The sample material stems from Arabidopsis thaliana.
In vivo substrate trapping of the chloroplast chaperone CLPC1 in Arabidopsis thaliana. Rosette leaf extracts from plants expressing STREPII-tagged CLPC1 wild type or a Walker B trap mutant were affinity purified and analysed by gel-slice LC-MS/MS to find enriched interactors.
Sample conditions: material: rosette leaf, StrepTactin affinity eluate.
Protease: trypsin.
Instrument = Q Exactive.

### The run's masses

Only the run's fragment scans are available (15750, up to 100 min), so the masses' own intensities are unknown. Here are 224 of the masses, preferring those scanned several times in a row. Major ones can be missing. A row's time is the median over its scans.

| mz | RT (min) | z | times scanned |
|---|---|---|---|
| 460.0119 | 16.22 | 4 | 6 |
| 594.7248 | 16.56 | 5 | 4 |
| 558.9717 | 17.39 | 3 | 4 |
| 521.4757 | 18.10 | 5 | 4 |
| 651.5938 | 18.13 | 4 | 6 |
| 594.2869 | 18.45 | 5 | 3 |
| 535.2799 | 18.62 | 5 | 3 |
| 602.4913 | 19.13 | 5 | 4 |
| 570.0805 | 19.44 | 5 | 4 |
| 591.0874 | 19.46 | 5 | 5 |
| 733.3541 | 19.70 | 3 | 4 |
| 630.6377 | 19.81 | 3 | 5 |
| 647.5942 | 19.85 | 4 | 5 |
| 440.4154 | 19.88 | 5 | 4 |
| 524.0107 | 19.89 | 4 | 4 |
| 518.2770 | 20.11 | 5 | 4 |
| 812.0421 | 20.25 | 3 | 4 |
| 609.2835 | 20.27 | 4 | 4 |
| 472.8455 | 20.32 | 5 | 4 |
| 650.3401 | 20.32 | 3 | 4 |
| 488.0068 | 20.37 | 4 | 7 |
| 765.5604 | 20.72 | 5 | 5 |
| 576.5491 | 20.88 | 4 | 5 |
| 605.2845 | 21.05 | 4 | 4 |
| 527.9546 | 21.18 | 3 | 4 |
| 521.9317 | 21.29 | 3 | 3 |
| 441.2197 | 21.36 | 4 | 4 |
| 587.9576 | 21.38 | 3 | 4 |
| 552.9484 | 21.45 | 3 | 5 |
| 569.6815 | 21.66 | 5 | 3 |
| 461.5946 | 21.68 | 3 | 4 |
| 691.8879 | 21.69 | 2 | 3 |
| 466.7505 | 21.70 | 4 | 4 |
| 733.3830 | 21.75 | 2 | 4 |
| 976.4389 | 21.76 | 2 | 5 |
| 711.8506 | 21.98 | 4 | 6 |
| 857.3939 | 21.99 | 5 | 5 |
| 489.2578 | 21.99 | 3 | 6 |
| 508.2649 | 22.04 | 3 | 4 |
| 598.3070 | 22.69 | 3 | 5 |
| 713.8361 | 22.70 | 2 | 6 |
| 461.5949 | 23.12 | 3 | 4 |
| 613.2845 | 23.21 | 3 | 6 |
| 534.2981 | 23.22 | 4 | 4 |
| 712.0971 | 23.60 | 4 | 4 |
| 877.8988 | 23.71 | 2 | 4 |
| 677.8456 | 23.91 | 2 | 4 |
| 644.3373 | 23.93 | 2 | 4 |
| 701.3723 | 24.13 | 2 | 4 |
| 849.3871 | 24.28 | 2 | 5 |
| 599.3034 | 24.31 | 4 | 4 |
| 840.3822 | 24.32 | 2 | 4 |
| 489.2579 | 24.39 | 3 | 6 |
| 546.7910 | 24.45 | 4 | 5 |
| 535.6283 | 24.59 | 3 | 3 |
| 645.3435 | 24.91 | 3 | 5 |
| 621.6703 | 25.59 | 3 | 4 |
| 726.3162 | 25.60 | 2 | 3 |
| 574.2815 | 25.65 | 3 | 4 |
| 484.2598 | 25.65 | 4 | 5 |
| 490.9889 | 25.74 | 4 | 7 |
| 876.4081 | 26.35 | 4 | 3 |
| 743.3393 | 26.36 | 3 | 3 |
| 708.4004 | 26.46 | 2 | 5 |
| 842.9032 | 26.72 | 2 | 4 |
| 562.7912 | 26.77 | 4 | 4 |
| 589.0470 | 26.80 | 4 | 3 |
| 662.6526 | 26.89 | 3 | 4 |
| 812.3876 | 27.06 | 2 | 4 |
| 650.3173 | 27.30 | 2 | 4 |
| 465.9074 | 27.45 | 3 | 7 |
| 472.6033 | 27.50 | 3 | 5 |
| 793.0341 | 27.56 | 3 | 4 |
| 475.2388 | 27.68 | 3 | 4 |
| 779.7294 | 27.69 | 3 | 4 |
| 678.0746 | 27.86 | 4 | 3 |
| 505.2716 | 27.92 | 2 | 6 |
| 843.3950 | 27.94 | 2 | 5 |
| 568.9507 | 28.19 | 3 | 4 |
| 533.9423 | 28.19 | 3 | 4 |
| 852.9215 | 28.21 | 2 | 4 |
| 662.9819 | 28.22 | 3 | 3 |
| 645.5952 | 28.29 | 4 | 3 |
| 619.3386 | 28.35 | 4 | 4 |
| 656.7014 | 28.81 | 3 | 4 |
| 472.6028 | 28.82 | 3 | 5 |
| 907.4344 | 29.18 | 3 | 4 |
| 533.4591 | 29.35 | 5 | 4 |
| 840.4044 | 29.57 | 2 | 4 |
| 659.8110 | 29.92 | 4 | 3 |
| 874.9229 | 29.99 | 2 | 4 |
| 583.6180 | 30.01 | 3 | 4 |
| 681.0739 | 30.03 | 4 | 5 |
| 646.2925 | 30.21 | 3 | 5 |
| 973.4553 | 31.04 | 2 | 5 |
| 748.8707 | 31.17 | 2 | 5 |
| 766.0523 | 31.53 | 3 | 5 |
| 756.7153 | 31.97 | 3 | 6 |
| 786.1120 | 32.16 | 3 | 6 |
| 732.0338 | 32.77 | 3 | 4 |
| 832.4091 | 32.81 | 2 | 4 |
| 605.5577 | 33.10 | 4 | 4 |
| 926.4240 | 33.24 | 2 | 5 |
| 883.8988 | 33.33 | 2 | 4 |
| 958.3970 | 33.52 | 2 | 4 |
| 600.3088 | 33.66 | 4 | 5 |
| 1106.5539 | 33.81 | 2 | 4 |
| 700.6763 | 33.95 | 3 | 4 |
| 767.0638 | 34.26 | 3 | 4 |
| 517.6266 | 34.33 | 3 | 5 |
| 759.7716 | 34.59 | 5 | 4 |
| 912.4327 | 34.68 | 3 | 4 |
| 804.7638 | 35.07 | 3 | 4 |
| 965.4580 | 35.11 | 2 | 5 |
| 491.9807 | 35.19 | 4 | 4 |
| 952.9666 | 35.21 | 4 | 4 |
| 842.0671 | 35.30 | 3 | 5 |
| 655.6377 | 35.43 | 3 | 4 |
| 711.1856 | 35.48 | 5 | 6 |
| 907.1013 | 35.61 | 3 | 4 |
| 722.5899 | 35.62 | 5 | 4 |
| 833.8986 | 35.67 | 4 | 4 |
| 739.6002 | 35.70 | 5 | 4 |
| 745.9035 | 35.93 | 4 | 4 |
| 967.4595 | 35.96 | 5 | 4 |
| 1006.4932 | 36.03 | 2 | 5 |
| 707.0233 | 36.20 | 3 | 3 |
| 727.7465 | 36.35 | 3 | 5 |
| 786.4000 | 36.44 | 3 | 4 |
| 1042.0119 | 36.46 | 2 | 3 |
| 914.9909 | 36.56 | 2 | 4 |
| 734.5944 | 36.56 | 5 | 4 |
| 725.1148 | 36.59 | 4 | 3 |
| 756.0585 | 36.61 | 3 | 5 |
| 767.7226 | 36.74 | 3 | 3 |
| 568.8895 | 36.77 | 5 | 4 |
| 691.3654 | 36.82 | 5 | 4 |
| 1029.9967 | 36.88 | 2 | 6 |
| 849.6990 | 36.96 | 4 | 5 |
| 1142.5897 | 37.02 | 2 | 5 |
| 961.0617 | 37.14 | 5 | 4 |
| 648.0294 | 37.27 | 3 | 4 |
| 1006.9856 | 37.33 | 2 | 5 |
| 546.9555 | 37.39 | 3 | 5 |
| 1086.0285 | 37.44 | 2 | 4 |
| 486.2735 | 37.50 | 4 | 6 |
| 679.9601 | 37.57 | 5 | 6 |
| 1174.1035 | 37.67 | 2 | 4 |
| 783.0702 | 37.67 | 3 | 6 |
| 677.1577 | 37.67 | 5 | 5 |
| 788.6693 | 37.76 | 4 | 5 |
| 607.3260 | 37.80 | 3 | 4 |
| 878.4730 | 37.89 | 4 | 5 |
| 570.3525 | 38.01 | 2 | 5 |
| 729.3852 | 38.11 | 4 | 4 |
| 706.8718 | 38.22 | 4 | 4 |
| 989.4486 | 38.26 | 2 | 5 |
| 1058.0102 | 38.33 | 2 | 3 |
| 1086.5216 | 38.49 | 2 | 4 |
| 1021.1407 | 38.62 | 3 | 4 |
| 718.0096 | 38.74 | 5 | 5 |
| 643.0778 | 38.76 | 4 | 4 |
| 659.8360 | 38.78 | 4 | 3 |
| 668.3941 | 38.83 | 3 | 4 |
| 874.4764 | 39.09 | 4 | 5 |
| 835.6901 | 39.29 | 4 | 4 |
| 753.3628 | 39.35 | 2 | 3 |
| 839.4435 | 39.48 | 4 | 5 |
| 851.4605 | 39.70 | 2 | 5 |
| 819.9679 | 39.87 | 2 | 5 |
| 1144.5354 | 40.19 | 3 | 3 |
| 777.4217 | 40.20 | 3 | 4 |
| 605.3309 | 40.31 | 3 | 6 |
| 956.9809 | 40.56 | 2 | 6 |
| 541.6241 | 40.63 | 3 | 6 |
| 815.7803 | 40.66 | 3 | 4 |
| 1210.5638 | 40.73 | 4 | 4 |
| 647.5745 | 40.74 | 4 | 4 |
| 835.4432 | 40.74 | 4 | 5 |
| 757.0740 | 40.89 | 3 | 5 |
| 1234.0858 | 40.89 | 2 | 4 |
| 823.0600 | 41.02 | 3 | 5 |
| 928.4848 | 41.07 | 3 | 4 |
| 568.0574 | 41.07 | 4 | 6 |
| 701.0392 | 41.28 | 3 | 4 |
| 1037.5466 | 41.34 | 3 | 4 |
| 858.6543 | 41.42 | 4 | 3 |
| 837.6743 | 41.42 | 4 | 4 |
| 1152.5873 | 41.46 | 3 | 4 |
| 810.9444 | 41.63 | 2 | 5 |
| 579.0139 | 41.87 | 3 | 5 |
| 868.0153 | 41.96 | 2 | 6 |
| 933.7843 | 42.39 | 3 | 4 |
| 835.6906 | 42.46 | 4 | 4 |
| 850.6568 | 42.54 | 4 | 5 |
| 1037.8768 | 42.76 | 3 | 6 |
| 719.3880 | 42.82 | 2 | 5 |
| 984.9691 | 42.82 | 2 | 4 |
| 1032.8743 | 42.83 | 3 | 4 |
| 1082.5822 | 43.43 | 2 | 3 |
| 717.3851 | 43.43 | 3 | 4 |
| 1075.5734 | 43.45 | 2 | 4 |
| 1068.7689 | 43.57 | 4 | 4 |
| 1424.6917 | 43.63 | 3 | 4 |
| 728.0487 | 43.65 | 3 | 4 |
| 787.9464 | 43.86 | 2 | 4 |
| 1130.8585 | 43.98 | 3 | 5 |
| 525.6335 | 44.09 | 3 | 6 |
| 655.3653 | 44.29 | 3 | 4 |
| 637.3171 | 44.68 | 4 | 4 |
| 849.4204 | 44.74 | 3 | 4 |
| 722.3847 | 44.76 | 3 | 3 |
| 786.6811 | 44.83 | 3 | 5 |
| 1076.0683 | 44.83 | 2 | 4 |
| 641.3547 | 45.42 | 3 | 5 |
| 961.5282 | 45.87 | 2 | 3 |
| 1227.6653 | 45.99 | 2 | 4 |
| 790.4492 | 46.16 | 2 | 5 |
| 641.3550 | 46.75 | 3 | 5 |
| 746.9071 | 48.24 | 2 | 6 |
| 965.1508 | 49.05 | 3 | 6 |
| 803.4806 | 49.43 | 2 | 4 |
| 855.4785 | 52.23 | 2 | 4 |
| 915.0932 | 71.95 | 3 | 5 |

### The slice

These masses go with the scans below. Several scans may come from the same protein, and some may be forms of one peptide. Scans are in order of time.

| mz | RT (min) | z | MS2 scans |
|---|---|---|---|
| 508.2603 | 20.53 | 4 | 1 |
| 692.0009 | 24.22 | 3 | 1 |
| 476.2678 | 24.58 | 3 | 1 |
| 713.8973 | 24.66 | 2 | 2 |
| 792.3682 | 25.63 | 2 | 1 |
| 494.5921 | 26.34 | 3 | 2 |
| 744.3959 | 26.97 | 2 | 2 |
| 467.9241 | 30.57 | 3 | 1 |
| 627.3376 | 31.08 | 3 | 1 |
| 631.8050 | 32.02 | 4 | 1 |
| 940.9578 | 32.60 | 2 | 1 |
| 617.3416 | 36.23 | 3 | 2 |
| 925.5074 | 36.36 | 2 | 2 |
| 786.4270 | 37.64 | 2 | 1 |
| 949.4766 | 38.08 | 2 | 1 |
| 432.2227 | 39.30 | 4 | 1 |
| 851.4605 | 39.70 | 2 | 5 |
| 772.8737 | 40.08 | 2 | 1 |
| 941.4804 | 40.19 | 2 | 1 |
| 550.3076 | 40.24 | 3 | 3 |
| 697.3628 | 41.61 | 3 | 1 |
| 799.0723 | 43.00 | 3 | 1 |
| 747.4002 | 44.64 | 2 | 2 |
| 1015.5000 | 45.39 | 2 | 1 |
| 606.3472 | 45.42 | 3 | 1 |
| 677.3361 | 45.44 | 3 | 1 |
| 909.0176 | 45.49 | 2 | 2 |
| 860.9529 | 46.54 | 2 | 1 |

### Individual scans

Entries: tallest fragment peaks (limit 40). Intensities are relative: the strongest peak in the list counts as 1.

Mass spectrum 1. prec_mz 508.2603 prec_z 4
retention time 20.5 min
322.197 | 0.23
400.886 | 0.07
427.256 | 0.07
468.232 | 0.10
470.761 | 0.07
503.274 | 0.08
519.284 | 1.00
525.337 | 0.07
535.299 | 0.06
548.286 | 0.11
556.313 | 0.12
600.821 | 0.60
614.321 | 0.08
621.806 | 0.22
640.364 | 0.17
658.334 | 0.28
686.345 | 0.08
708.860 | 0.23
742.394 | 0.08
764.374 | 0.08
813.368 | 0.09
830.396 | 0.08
Explained peaks: y4 at 548.286, y7²⁺ at 470.761, y8²⁺ at 519.284, y9²⁺ at 600.821, y9³⁺ at 400.886, y10²⁺ at 658.334, y11²⁺ at 708.860, b5 at 614.321, b7 at 830.396, y12-NH3²⁺ at 764.374, b7-NH3 at 813.368
Possible peptides:
#1 KDLEQTDYPVRHPEFR: 0.90
Source protein: Serine/threonine protein phosphatase 2A 55 kDa regulatory subunit B beta isoform (PP2AB2, Q39247)

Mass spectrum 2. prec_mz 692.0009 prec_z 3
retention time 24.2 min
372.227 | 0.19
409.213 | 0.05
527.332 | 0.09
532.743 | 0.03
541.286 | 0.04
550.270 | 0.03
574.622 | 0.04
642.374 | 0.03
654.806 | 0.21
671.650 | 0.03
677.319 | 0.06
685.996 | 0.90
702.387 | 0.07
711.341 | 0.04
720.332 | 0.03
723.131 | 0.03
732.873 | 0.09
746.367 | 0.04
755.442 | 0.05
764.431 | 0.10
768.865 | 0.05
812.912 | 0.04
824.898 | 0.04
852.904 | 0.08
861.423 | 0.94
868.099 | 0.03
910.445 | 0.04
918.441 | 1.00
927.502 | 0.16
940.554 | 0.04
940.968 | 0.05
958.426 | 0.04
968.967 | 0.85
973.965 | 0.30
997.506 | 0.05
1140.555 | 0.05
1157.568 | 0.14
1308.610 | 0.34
Explained peaks: y3 at 409.213, y6 at 764.431, y13²⁺ at 732.873, y15²⁺ at 861.423, y16²⁺ at 918.441, y17²⁺ at 968.967, b14²⁺ at 768.865, y15-NH3²⁺ at 852.904, parent-H2O³⁺ at 685.996
Possible peptides:
#1 HTNPC[Carbamidomethyl]GVASRDDILEAYR: 0.90
Source protein: MGS-like domain-containing protein (At2g35040, A0A5S9X4B6)

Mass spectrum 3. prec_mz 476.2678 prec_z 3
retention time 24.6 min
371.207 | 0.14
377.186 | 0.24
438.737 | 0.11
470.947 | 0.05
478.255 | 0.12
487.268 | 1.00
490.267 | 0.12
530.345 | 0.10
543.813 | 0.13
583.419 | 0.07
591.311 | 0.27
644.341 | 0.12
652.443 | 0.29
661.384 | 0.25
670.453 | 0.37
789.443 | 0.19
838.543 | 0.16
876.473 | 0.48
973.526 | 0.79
Explained peaks: y4 at 530.345, y5 at 661.384, y6 at 789.443, y7 at 876.473, y7²⁺ at 438.737, y8 at 973.526, y8²⁺ at 487.268, y9²⁺ at 543.813
Possible peptides:
#1 GPVSLPSQMNLKR: 0.99
Source protein: Peptidase A1 domain-containing protein (AXX17_At3g46910, A0A178VK55)

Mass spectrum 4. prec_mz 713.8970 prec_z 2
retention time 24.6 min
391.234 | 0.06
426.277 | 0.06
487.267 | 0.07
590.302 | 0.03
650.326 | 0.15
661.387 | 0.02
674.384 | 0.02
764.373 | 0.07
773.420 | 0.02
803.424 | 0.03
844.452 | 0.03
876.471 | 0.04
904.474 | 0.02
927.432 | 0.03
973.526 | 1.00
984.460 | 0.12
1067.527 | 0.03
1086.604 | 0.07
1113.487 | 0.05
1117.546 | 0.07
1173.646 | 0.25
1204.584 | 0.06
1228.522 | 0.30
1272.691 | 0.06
Same neutral mass as scan 3, in a different charge state and at about the same time. Shared peaks include scan 3's y5, y7, y8 and y8²⁺.
Explained peaks: y5 at 661.387, y7 at 876.471, y8 at 973.526, y8²⁺ at 487.267, y9 at 1086.604, y10 at 1173.646, y11 at 1272.691
Possible peptides:
#1 GPVSLPSQMNLKR: 0.99
Source protein: Peptidase A1 domain-containing protein (AXX17_At3g46910, A0A178VK55)

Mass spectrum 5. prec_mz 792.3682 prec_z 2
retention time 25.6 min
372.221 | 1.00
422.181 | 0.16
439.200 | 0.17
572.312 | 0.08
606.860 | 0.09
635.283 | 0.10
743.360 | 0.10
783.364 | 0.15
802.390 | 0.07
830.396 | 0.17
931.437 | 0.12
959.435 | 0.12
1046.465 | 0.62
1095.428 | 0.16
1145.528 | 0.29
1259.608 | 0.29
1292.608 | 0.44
Explained peaks: y3 at 372.221, y7 at 802.390, y8 at 931.437, y9 at 1046.465, y10 at 1145.528, y11 at 1292.608, b3 at 439.200, b5-H2O at 635.283, b9-H2O at 1095.428, parent-H2O²⁺ at 783.364
Possible peptides:
#1 QYFVDEDDTVPQK: 0.99
Source protein: ATP-dependent 6-phosphofructokinase 1 (PFK1, Q9M0F9)

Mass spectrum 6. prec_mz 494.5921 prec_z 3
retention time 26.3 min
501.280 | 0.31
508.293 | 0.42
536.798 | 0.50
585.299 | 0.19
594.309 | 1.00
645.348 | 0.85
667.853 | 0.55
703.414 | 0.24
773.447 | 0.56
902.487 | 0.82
Explained peaks: y4 at 508.293, y5 at 645.348, y6 at 773.447, y7 at 902.487, y8²⁺ at 501.280, y9²⁺ at 536.798, y10²⁺ at 594.309, y11²⁺ at 667.853, y10-H2O²⁺ at 585.299
Possible peptides:
#1 FFDAVEKHYGIR: 0.99
Source protein: 5'-adenylylsulfate reductase 1, chloroplastic (APR1, P92979)

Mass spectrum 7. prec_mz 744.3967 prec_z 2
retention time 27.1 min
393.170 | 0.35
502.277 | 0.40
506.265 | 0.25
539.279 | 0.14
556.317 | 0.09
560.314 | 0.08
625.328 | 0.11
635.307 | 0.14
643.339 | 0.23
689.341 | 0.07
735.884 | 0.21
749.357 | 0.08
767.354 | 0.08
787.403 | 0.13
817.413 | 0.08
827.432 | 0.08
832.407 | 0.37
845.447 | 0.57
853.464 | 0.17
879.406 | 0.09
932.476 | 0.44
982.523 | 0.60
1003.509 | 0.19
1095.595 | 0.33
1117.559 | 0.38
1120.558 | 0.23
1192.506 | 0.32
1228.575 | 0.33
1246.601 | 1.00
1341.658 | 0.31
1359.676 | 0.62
Explained peaks: y4 at 506.265, y5 at 635.307, y7 at 845.447, y8 at 932.476, y9 at 1003.509, y10 at 1117.559, y11 at 1246.601, y12 at 1359.676, b5 at 556.317, b6 at 643.339, b8 at 853.464, b9 at 982.523, b10 at 1095.595, b12 at 1341.658, y7-H2O at 827.432, y11-H2O at 1228.575, b5-NH3 at 539.279, b6-H2O at 625.328, parent-NH3²⁺ at 735.884
Possible peptides:
#1 KLENASPLEIMDK: 0.99
Source protein: 5'-adenylylsulfate reductase 1, chloroplastic (APR1, P92979)

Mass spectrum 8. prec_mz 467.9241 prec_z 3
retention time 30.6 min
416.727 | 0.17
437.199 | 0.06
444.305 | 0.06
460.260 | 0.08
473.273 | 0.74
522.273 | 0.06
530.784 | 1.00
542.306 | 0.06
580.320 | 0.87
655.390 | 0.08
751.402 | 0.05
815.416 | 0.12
Explained peaks: y3 at 444.305, y6²⁺ at 416.727, y7²⁺ at 473.273, y8²⁺ at 530.784, y9²⁺ at 580.320, y4-NH3 at 542.306, y5-NH3 at 655.390, y6-NH3 at 815.416, y8-NH3²⁺ at 522.273
Possible peptides:
#1 EIVDLC[Carbamidomethyl]LDRIR: 0.99
Source protein: Tubulin alpha-2 chain (TUBA2, B9DGT7) (or a close relative)

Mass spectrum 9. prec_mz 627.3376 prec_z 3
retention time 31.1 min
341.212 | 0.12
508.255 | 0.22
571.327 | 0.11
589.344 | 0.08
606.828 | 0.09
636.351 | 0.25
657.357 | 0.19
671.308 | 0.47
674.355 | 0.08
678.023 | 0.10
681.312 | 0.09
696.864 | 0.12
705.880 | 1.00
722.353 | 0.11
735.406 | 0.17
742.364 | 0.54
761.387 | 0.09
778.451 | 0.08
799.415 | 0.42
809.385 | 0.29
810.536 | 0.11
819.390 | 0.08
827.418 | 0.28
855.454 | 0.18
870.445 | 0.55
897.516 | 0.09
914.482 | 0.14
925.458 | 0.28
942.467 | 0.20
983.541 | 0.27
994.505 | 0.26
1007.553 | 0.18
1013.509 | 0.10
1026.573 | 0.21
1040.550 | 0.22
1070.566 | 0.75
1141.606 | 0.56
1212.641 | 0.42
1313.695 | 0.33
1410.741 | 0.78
Explained peaks: y5 at 636.351, y6 at 799.415, y7 at 870.445, y8 at 983.541, y9 at 1070.566, y10 at 1141.606, y11 at 1212.641, y11²⁺ at 606.828, y12 at 1313.695, y12²⁺ at 657.357, y13 at 1410.741, y13²⁺ at 705.880, y15²⁺ at 827.418, y13-H2O²⁺ at 696.864, y14-H2O²⁺ at 761.387
Possible peptides:
#1 IINEPTAASLAYGFERK: 0.99
Source protein: Heat shock 70 kDa protein 7, chloroplastic (HSP70-7, Q9LTX9)

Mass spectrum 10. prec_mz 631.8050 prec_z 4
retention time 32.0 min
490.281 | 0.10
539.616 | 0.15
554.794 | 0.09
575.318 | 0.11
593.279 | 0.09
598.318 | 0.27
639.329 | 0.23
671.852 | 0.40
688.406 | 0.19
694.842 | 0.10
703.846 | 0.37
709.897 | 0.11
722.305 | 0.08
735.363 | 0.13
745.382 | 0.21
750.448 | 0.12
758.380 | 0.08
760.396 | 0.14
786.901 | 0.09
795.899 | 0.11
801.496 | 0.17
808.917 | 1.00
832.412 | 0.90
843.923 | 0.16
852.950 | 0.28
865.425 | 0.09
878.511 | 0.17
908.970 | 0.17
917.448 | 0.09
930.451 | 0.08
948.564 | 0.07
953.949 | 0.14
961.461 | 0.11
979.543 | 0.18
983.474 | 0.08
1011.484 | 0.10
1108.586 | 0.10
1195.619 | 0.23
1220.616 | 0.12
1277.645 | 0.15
Explained peaks: y6 at 750.448, y8 at 878.511, y9 at 979.543, y9²⁺ at 490.281, y10 at 1108.586, y10²⁺ at 554.794, y11 at 1195.619, y11²⁺ at 598.318, y12²⁺ at 671.852, y13²⁺ at 745.382, y14²⁺ at 795.899, y14-H2O²⁺ at 786.901, y15-H2O²⁺ at 843.923, y16-H2O²⁺ at 917.448
Possible peptides:
#1 TVGGGDDAFNTFFSETGAGK[Carbamidomethyl]HVPR: 0.25
#2 TVGGGDDAFNTFFSETGAGKH[Carbamidomethyl]VPR: 0.10
#3 something unlisted: 0.65
Same sequence; the site is what is uncertain.
Source protein: Tubulin alpha-2 chain (TUBA2, B9DGT7) (or a close relative), if the peptide is right

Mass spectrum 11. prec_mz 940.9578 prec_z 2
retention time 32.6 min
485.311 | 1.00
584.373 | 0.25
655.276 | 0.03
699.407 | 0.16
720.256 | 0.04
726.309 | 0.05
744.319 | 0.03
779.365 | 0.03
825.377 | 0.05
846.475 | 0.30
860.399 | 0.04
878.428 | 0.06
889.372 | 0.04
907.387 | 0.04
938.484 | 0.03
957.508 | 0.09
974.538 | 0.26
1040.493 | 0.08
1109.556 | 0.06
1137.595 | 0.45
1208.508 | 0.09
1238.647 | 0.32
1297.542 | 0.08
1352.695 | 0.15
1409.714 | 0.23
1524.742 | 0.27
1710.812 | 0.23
Explained peaks: y4 at 485.311, y5 at 584.373, y6 at 699.407, y7 at 846.475, y8 at 974.538, y9 at 1137.595, y10 at 1238.647, y11 at 1352.695, y12 at 1409.714, y13 at 1524.742, y15 at 1710.812, b8 at 744.319, b9 at 907.387, b12 at 1297.542, y8-NH3 at 957.508, b8-H2O at 726.309, b9-H2O at 889.372
Possible peptides:
#1 AVGEDGNTYQFDVPQIK: 0.99
Source protein: Selenium-binding protein 2 (SBP2, Q93WN0)

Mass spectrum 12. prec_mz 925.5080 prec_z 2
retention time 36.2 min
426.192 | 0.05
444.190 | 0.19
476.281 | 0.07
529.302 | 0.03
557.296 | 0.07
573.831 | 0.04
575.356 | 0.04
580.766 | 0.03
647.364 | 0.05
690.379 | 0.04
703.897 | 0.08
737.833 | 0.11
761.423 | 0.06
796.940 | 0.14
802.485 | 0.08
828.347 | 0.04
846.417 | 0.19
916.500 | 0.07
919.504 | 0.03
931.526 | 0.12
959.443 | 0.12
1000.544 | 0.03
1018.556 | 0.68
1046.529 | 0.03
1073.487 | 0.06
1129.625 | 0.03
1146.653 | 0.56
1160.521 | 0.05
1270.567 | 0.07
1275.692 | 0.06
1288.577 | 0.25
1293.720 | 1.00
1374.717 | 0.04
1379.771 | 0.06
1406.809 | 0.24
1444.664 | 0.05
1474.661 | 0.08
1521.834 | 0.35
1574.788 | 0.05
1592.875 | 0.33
Explained peaks: y4 at 476.281, y5 at 575.356, y7 at 802.485, y8 at 931.526, y9 at 1018.556, y10 at 1146.653, y10²⁺ at 573.831, y11 at 1293.720, y11²⁺ at 647.364, y12 at 1406.809, y13 at 1521.834, y13²⁺ at 761.423, y14 at 1592.875, y14²⁺ at 796.940, b6 at 557.296, b9 at 919.504, b13 at 1374.717, y9-H2O at 1000.544, y10-NH3 at 1129.625, a6 at 529.302, parent-H2O²⁺ at 916.500
Possible peptides:
#1 SAVADIFKSENLVTLSR: 0.99
Source protein: 5'-adenylylsulfate reductase 1, chloroplastic (APR1, P92979)

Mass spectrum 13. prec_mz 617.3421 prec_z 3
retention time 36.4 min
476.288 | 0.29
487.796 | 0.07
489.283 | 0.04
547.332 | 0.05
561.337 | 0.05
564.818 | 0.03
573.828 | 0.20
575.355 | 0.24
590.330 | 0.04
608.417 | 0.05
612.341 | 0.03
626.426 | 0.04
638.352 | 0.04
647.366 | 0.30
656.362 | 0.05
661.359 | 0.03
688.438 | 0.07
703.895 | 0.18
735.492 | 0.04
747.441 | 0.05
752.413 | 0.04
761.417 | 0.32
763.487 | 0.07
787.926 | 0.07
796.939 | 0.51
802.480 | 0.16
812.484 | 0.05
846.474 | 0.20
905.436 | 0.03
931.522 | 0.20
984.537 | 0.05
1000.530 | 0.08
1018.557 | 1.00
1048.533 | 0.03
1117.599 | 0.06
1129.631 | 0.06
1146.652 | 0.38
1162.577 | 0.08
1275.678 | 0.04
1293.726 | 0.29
Same neutral mass as scan 12, at another charge and at about the same time. Recurring here: that scan's y8, y9, y10, y10²⁺, y11, y11²⁺, y13²⁺ and y14²⁺.
Explained peaks: y4 at 476.288, y5 at 575.355, y6 at 688.438, y7 at 802.480, y8 at 931.522, y9 at 1018.557, y10 at 1146.652, y10²⁺ at 573.828, y11 at 1293.726, y11²⁺ at 647.366, y13²⁺ at 761.417, y14²⁺ at 796.939, y15²⁺ at 846.474, b10 at 1048.533, b11 at 1162.577, b12 at 1275.678, y10-NH3 at 1129.631, y10-H2O²⁺ at 564.818, y11-H2O²⁺ at 638.352, y13-H2O²⁺ at 752.413, y14-H2O²⁺ at 787.926
Possible peptides:
#1 SAVADIFKSENLVTLSR: 0.99
Source protein: 5'-adenylylsulfate reductase 1, chloroplastic (APR1, P92979)

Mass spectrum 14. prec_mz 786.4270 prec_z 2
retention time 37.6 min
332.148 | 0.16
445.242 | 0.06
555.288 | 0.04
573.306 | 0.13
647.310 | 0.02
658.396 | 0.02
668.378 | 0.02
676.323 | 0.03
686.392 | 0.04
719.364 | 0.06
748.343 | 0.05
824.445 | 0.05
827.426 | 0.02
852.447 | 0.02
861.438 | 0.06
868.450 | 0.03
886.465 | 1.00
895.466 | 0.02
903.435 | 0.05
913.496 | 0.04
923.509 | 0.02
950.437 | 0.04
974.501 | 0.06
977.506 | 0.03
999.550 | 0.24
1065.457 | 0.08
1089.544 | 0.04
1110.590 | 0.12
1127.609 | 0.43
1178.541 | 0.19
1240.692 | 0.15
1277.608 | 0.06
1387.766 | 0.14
Explained peaks: y6 at 676.323, y8 at 886.465, y9 at 999.550, y10 at 1127.609, y11 at 1240.692, y12 at 1387.766, b4 at 445.242, b5 at 573.306, b6 at 686.392, y8-H2O at 868.450, y10-NH3 at 1110.590, b5-H2O at 555.288, b6-H2O at 668.378, a6 at 658.396
Possible peptides:
#1 SPFIQIPLGVTEDR: 0.90
Source protein: Magnesium-chelatase subunit ChlD, chloroplastic (CHLD, Q9SJE1)

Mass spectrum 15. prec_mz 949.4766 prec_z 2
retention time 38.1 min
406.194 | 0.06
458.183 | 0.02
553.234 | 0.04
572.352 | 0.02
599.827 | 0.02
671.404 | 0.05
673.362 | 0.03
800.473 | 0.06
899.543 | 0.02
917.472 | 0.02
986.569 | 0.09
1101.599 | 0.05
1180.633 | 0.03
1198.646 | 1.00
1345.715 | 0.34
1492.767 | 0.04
Explained peaks: y5 at 572.352, y7 at 800.473, y8 at 899.543, y9 at 986.569, y10 at 1101.599, y11 at 1198.646, y11²⁺ at 599.827, y12 at 1345.715, y12²⁺ at 673.362, y13 at 1492.767, b3 at 406.194, b4 at 553.234, y11-H2O at 1180.633, parent-CH4SO²⁺ at 917.472
Possible peptides:
#1 IEYM[Oxidation]FPDSVEVQGLVR: 0.99
Source protein: 5'-adenylylsulfate reductase 1, chloroplastic (APR1, P92979)

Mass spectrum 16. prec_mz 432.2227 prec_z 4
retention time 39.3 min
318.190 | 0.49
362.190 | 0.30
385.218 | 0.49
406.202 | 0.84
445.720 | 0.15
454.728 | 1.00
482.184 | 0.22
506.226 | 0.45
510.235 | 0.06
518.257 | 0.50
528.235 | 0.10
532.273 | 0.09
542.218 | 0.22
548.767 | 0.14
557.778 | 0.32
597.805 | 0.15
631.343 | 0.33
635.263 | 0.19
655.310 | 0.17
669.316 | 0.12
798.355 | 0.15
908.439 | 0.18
Explained peaks: y4 at 518.257, y5 at 631.343, y10²⁺ at 597.805, y11²⁺ at 655.310, b5 at 532.273, b7 at 798.355, y3-H2O at 385.218
Possible peptides:
#1 AVFVDLEPTVIDEVR and an aluminium ion in place of three protons (+23.958 Da), position not fixed by the fragments: 0.40
#2 something unlisted: 0.60
Source protein: Tubulin alpha-2 chain (TUBA2, B9DGT7) (or a close relative), if the peptide is right

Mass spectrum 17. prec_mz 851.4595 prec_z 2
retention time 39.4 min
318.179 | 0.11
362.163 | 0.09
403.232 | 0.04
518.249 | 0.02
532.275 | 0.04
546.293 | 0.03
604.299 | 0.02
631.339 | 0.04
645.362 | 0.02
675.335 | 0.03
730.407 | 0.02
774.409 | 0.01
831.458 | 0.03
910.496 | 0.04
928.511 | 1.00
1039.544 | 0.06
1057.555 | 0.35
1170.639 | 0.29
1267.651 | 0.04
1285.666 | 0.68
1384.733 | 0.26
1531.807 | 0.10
Explained peaks: y3 at 403.232, y4 at 518.249, y5 at 631.339, y6 at 730.407, y7 at 831.458, y8 at 928.511, y9 at 1057.555, y10 at 1170.639, y11 at 1285.666, y12 at 1384.733, y13 at 1531.807, b3 at 318.179, b5 at 532.275, b6 at 645.362, b7 at 774.409, y8-H2O at 910.496, y9-H2O at 1039.544, y11-H2O at 1267.651
Possible peptides:
#1 AVFVDLEPTVIDEVR: 0.99
Source protein: Tubulin alpha-2 chain (TUBA2, B9DGT7) (or a close relative)

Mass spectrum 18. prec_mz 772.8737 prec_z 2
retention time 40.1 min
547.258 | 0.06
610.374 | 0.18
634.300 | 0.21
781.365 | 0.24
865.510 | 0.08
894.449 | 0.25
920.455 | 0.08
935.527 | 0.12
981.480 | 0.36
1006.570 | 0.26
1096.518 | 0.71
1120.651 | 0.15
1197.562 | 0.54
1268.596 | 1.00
Explained peaks: y4 at 547.258, y5 at 634.300, y6 at 781.365, y7 at 894.449, y8 at 981.480, y9 at 1096.518, y10 at 1197.562, y11 at 1268.596
Possible peptides:
#1 LYATN[Deamidated]SLFSAWDR: 0.99
Source protein: Selenium-binding protein 2 (SBP2, Q93WN0) (or a close relative)

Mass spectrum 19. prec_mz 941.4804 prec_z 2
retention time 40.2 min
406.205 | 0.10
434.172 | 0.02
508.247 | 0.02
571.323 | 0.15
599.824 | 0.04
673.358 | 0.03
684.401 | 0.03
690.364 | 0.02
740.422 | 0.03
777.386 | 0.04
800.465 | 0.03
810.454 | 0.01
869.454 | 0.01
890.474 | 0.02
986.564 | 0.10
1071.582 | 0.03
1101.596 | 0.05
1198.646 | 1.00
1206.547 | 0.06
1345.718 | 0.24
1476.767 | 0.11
Compared with scan 15, the neutral mass is about 15.99 Da lighter. Recurring here: scan 15's b3, y7, y9, y10, y11, y11²⁺, y12 and y12²⁺. Shifted by that mass: scan 15's y13 to 1476.767.
Explained peaks: y7 at 800.465, y9 at 986.564, y10 at 1101.596, y11 at 1198.646, y11²⁺ at 599.824, y12 at 1345.718, y12²⁺ at 673.358, y13 at 1476.767, b3 at 406.205
Possible peptides:
#1 IEYMFPDSVEVQGLVR: 0.90
Source protein: 5'-adenylylsulfate reductase 1, chloroplastic (APR1, P92979)

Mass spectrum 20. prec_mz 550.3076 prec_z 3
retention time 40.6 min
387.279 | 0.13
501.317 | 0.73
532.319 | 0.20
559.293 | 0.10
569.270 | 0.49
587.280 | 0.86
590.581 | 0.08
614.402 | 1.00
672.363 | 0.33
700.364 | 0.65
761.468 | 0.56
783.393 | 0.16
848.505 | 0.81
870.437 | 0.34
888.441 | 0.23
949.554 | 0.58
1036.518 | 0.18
Explained peaks: y4 at 501.317, y5 at 614.402, y6 at 761.468, y7 at 848.505, y8 at 949.554, b5 at 587.280, b6 at 700.364, b8 at 888.441, b5-H2O at 569.270, b7-H2O at 783.393, b8-H2O at 870.437
Possible peptides:
#1 RDVESLTSFLNLVR: 0.90
Source protein: 5'-adenylylsulfate reductase 1, chloroplastic (APR1, P92979)

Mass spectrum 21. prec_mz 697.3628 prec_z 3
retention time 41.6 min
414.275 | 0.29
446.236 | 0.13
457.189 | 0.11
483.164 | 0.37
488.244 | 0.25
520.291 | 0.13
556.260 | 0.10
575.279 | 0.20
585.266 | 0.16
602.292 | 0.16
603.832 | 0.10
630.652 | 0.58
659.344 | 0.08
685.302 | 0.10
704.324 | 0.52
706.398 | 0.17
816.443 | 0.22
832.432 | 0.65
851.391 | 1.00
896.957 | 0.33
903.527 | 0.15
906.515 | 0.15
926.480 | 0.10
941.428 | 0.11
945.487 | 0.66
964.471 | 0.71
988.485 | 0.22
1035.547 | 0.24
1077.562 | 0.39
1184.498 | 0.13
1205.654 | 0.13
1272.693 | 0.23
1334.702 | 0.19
Explained peaks: y4 at 446.236, y5 at 575.279, y6 at 704.324, y7 at 851.391, y8 at 964.471, y9 at 1077.562, y10 at 1205.654, y11 at 1334.702, y14²⁺ at 832.432, y15²⁺ at 896.957, y16²⁺ at 945.487, y16³⁺ at 630.652, y11-NH3²⁺ at 659.344, internal-PETEV at 556.260, internal-PETEVE at 685.302
Possible peptides:
#1 LSPETEVEKLLFEEAEAR: 0.99
Source protein: hypothetical protein (At5g48370, A0A7G2FJ24)

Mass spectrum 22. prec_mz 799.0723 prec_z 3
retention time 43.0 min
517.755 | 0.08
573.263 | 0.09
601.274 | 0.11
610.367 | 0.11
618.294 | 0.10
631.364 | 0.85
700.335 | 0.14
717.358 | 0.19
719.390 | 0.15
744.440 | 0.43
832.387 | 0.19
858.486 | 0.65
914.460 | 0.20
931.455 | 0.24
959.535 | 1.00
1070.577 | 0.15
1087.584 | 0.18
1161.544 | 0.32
Explained peaks: y5 at 631.364, y6 at 744.440, y7 at 858.486, y8 at 959.535, y9 at 1087.584, b6 at 618.294, b7 at 717.358, b8 at 832.387, b9 at 931.455, b11 at 1161.544, y9-NH3 at 1070.577, b7-NH3 at 700.335
Possible peptides:
#1 FDGALNVDVTEFQTNLVPYPR: 0.99
Source protein: Tubulin alpha-2 chain (TUBA2, B9DGT7) (or a close relative)

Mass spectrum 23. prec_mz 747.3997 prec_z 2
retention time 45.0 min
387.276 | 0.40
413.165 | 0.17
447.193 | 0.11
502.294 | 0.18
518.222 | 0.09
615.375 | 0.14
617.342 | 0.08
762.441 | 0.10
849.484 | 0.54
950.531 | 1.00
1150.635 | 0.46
Explained peaks: y3 at 387.276, y4 at 502.294, y5 at 615.375, y6 at 762.441, y7 at 849.484, y8 at 950.531, y10 at 1150.635, b4-H2O at 413.165
Possible peptides:
#1 DVESLTSFLN[Deamidated]LVR: 0.98
Source protein: 5'-adenylylsulfate reductase 1, chloroplastic (APR1, P92979)

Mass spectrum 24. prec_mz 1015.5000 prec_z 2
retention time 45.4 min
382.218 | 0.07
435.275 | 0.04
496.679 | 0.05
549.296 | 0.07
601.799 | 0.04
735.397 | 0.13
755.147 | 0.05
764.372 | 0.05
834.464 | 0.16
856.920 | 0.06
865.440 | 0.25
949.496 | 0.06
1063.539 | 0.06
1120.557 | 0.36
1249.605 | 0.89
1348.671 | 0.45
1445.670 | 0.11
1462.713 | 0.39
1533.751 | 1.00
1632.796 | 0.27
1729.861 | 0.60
Explained peaks: y3 at 435.275, y5 at 735.397, y6 at 834.464, y7 at 949.496, y8 at 1063.539, y9 at 1120.557, y10 at 1249.605, y11 at 1348.671, y12 at 1462.713, y13 at 1533.751, y15 at 1729.861, y15²⁺ at 865.440, y15-NH3²⁺ at 856.920, b7-NH3 at 764.372
Possible peptides:
#1 WNPVANVEGNDVWNFLR: 0.99
Source protein: 5'-adenylylsulfate reductase 1, chloroplastic (APR1, P92979) (or a close relative)

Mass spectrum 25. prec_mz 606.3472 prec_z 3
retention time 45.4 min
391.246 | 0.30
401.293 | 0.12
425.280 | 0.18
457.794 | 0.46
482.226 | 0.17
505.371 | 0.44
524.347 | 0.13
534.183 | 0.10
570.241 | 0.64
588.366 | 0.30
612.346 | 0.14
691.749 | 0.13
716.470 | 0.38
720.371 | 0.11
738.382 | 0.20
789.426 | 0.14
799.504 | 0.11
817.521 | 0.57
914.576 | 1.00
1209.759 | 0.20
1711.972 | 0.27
Explained peaks: y6 at 716.470, y7 at 817.521, y8 at 914.576, y8²⁺ at 457.794, b5 at 612.346, y7-H2O at 799.504, b4-NH3 at 482.226, b7-H2O at 738.382, internal-PTIL at 425.280, internal-PTILV at 524.347
Possible peptides:
#1 QELQLGSFPTILVFPK: 0.90
Source protein: 5'-adenylylsulfate reductase 1, chloroplastic (APR1, P92979)

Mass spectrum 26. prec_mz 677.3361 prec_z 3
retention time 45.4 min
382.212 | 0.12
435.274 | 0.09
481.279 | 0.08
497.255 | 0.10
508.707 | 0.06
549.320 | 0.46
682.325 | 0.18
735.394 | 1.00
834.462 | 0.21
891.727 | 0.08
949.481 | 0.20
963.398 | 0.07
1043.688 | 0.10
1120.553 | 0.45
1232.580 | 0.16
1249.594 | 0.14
The same neutral mass as scan 24, in a different charge state and at about the same time. Shared peaks include scan 24's y3, y5, y6, y7, y9 and y10.
Explained peaks: y3 at 435.274, y4 at 549.320, y5 at 735.394, y6 at 834.462, y7 at 949.481, y9 at 1120.553, y10 at 1249.594, b4 at 497.255, b6 at 682.325, y10-NH3 at 1232.580, internal-PVANV at 481.279
Possible peptides:
#1 WNPVANVEGNDVWNFLR: 0.99
Source protein: 5'-adenylylsulfate reductase 1, chloroplastic (APR1, P92979) (or a close relative)

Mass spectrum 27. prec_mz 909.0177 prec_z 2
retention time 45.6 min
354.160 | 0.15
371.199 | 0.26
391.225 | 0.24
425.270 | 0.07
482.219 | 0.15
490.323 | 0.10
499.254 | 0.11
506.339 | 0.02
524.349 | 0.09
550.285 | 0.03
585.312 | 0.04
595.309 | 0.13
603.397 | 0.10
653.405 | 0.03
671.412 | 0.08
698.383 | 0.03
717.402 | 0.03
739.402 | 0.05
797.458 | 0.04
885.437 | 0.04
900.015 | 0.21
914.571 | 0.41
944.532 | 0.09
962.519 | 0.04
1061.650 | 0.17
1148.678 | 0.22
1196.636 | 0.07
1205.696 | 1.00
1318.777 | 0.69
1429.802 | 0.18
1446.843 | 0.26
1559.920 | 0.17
Explained peaks: y5 at 603.397, y8 at 914.571, y9 at 1061.650, y10 at 1148.678, y11 at 1205.696, y12 at 1318.777, y13 at 1446.843, y14 at 1559.920, b3 at 371.199, b4 at 499.254, y13-NH3 at 1429.802, b3-NH3 at 354.160, b4-NH3 at 482.219, b5-NH3 at 595.309, b8-H2O at 885.437, b11-H2O at 1196.636, parent-H2O²⁺ at 900.015, internal-PTILV at 524.349, internal-PTILVF at 671.412
Possible peptides:
#1 QELQLGSFPTILVFPK: 0.99
Source protein: 5'-adenylylsulfate reductase 1, chloroplastic (APR1, P92979)

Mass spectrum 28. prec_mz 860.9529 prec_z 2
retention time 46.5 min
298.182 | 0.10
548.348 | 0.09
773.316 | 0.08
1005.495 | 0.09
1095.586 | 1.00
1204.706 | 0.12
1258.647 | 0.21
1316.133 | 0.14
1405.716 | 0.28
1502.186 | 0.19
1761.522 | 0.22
Explained peaks: y4 at 548.348, y9 at 1095.586, y10 at 1258.647, y11 at 1405.716
Possible peptides:
#1 TTIFYPFSTDFILR: 0.90
Source protein: hypothetical protein (At5g48370, A0A7G2FJ24)

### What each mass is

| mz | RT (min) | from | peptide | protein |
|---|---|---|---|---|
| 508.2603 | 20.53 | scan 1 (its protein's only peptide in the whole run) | KDLEQTDYPVRHPEFR | PP2AB2 (rests on one peptide) |
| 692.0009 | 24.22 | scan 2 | HTNPC[Carbamidomethyl]GVASRDDILEAYR | MGS-like domain-containing protein (A0A5S9X4B6) |
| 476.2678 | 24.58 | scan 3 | GPVSLPSQMNLKR | Peptidase A1 domain-containing protein (A0A178VK55) |
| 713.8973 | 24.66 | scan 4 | GPVSLPSQMNLKR | Peptidase A1 domain-containing protein (A0A178VK55) |
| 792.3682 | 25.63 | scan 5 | QYFVDEDDTVPQK | PFK1 |
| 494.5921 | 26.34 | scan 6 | FFDAVEKHYGIR | APR1 |
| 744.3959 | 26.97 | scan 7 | KLENASPLEIMDK | APR1 |
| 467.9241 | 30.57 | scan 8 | EIVDLC[Carbamidomethyl]LDRIR | TUBA2 (or a close relative) |
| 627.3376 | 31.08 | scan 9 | IINEPTAASLAYGFERK | HSP70-7 |
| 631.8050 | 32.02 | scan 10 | TVGGGDDAFNTFFSETGAGK[Carbamidomethyl]HVPR (only a guess) | TUBA2 (or a close relative), if the peptide is right |
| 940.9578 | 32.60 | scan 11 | AVGEDGNTYQFDVPQIK | SBP2 |
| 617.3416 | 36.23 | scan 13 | SAVADIFKSENLVTLSR | APR1 |
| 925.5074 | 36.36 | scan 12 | SAVADIFKSENLVTLSR | APR1 |
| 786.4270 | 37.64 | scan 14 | SPFIQIPLGVTEDR | CHLD |
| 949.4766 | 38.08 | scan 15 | IEYM[Oxidation]FPDSVEVQGLVR | APR1 |
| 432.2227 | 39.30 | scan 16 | AVFVDLEPTVIDEVR and an aluminium ion in place of three protons (+23.958 Da), position not fixed by the fragments (only a guess) | TUBA2 (or a close relative), if the peptide is right |
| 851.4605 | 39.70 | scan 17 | AVFVDLEPTVIDEVR | TUBA2 (or a close relative) |
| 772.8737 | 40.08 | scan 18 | LYATN[Deamidated]SLFSAWDR | SBP2 (or a close relative) |
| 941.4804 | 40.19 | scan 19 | IEYMFPDSVEVQGLVR | APR1 |
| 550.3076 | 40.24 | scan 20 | RDVESLTSFLNLVR | APR1 |
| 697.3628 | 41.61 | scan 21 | LSPETEVEKLLFEEAEAR | hypothetical protein (A0A7G2FJ24) |
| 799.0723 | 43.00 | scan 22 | FDGALNVDVTEFQTNLVPYPR | TUBA2 (or a close relative) |
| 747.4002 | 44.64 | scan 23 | DVESLTSFLN[Deamidated]LVR | APR1 |
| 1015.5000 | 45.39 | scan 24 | WNPVANVEGNDVWNFLR | APR1 (or a close relative) |
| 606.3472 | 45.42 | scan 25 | QELQLGSFPTILVFPK | APR1 |
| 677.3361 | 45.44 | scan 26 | WNPVANVEGNDVWNFLR | APR1 (or a close relative) |
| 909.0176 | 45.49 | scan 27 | QELQLGSFPTILVFPK | APR1 |
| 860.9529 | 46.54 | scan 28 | TTIFYPFSTDFILR | hypothetical protein (A0A7G2FJ24) |

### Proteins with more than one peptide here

- Scans 6, 7, 12, 13, 15, 19, 20, 23, 24, 25, 26 and 27: 8 peptides of 5'-adenylylsulfate reductase 1, chloroplastic (APR1, P92979). These scans cover residues 99-111, 160-187, 259-275, 344-360, 424-439 and 452-465 of its 465 residues. 1 of the peptides could also come from a close relative.
- Scans 8, 17 and 22: 3 peptides of Tubulin alpha-2 chain (TUBA2, B9DGT7). These scans cover residues 65-79, 113-123 and 244-264 of its 450 residues. Each could also come from a close relative. Scans 10 and 16 may belong here too.
- Scans 11 and 18: 2 peptides of Selenium-binding protein 2 (SBP2, Q93WN0). These scans cover residues 378-394 and 414-426 of its 487 residues. 1 of the peptides could also come from a close relative.
- Scans 21 and 28: 2 peptides of hypothetical protein (At5g48370, A0A7G2FJ24). These scans cover residues 76-89 and 211-228 of its 438 residues.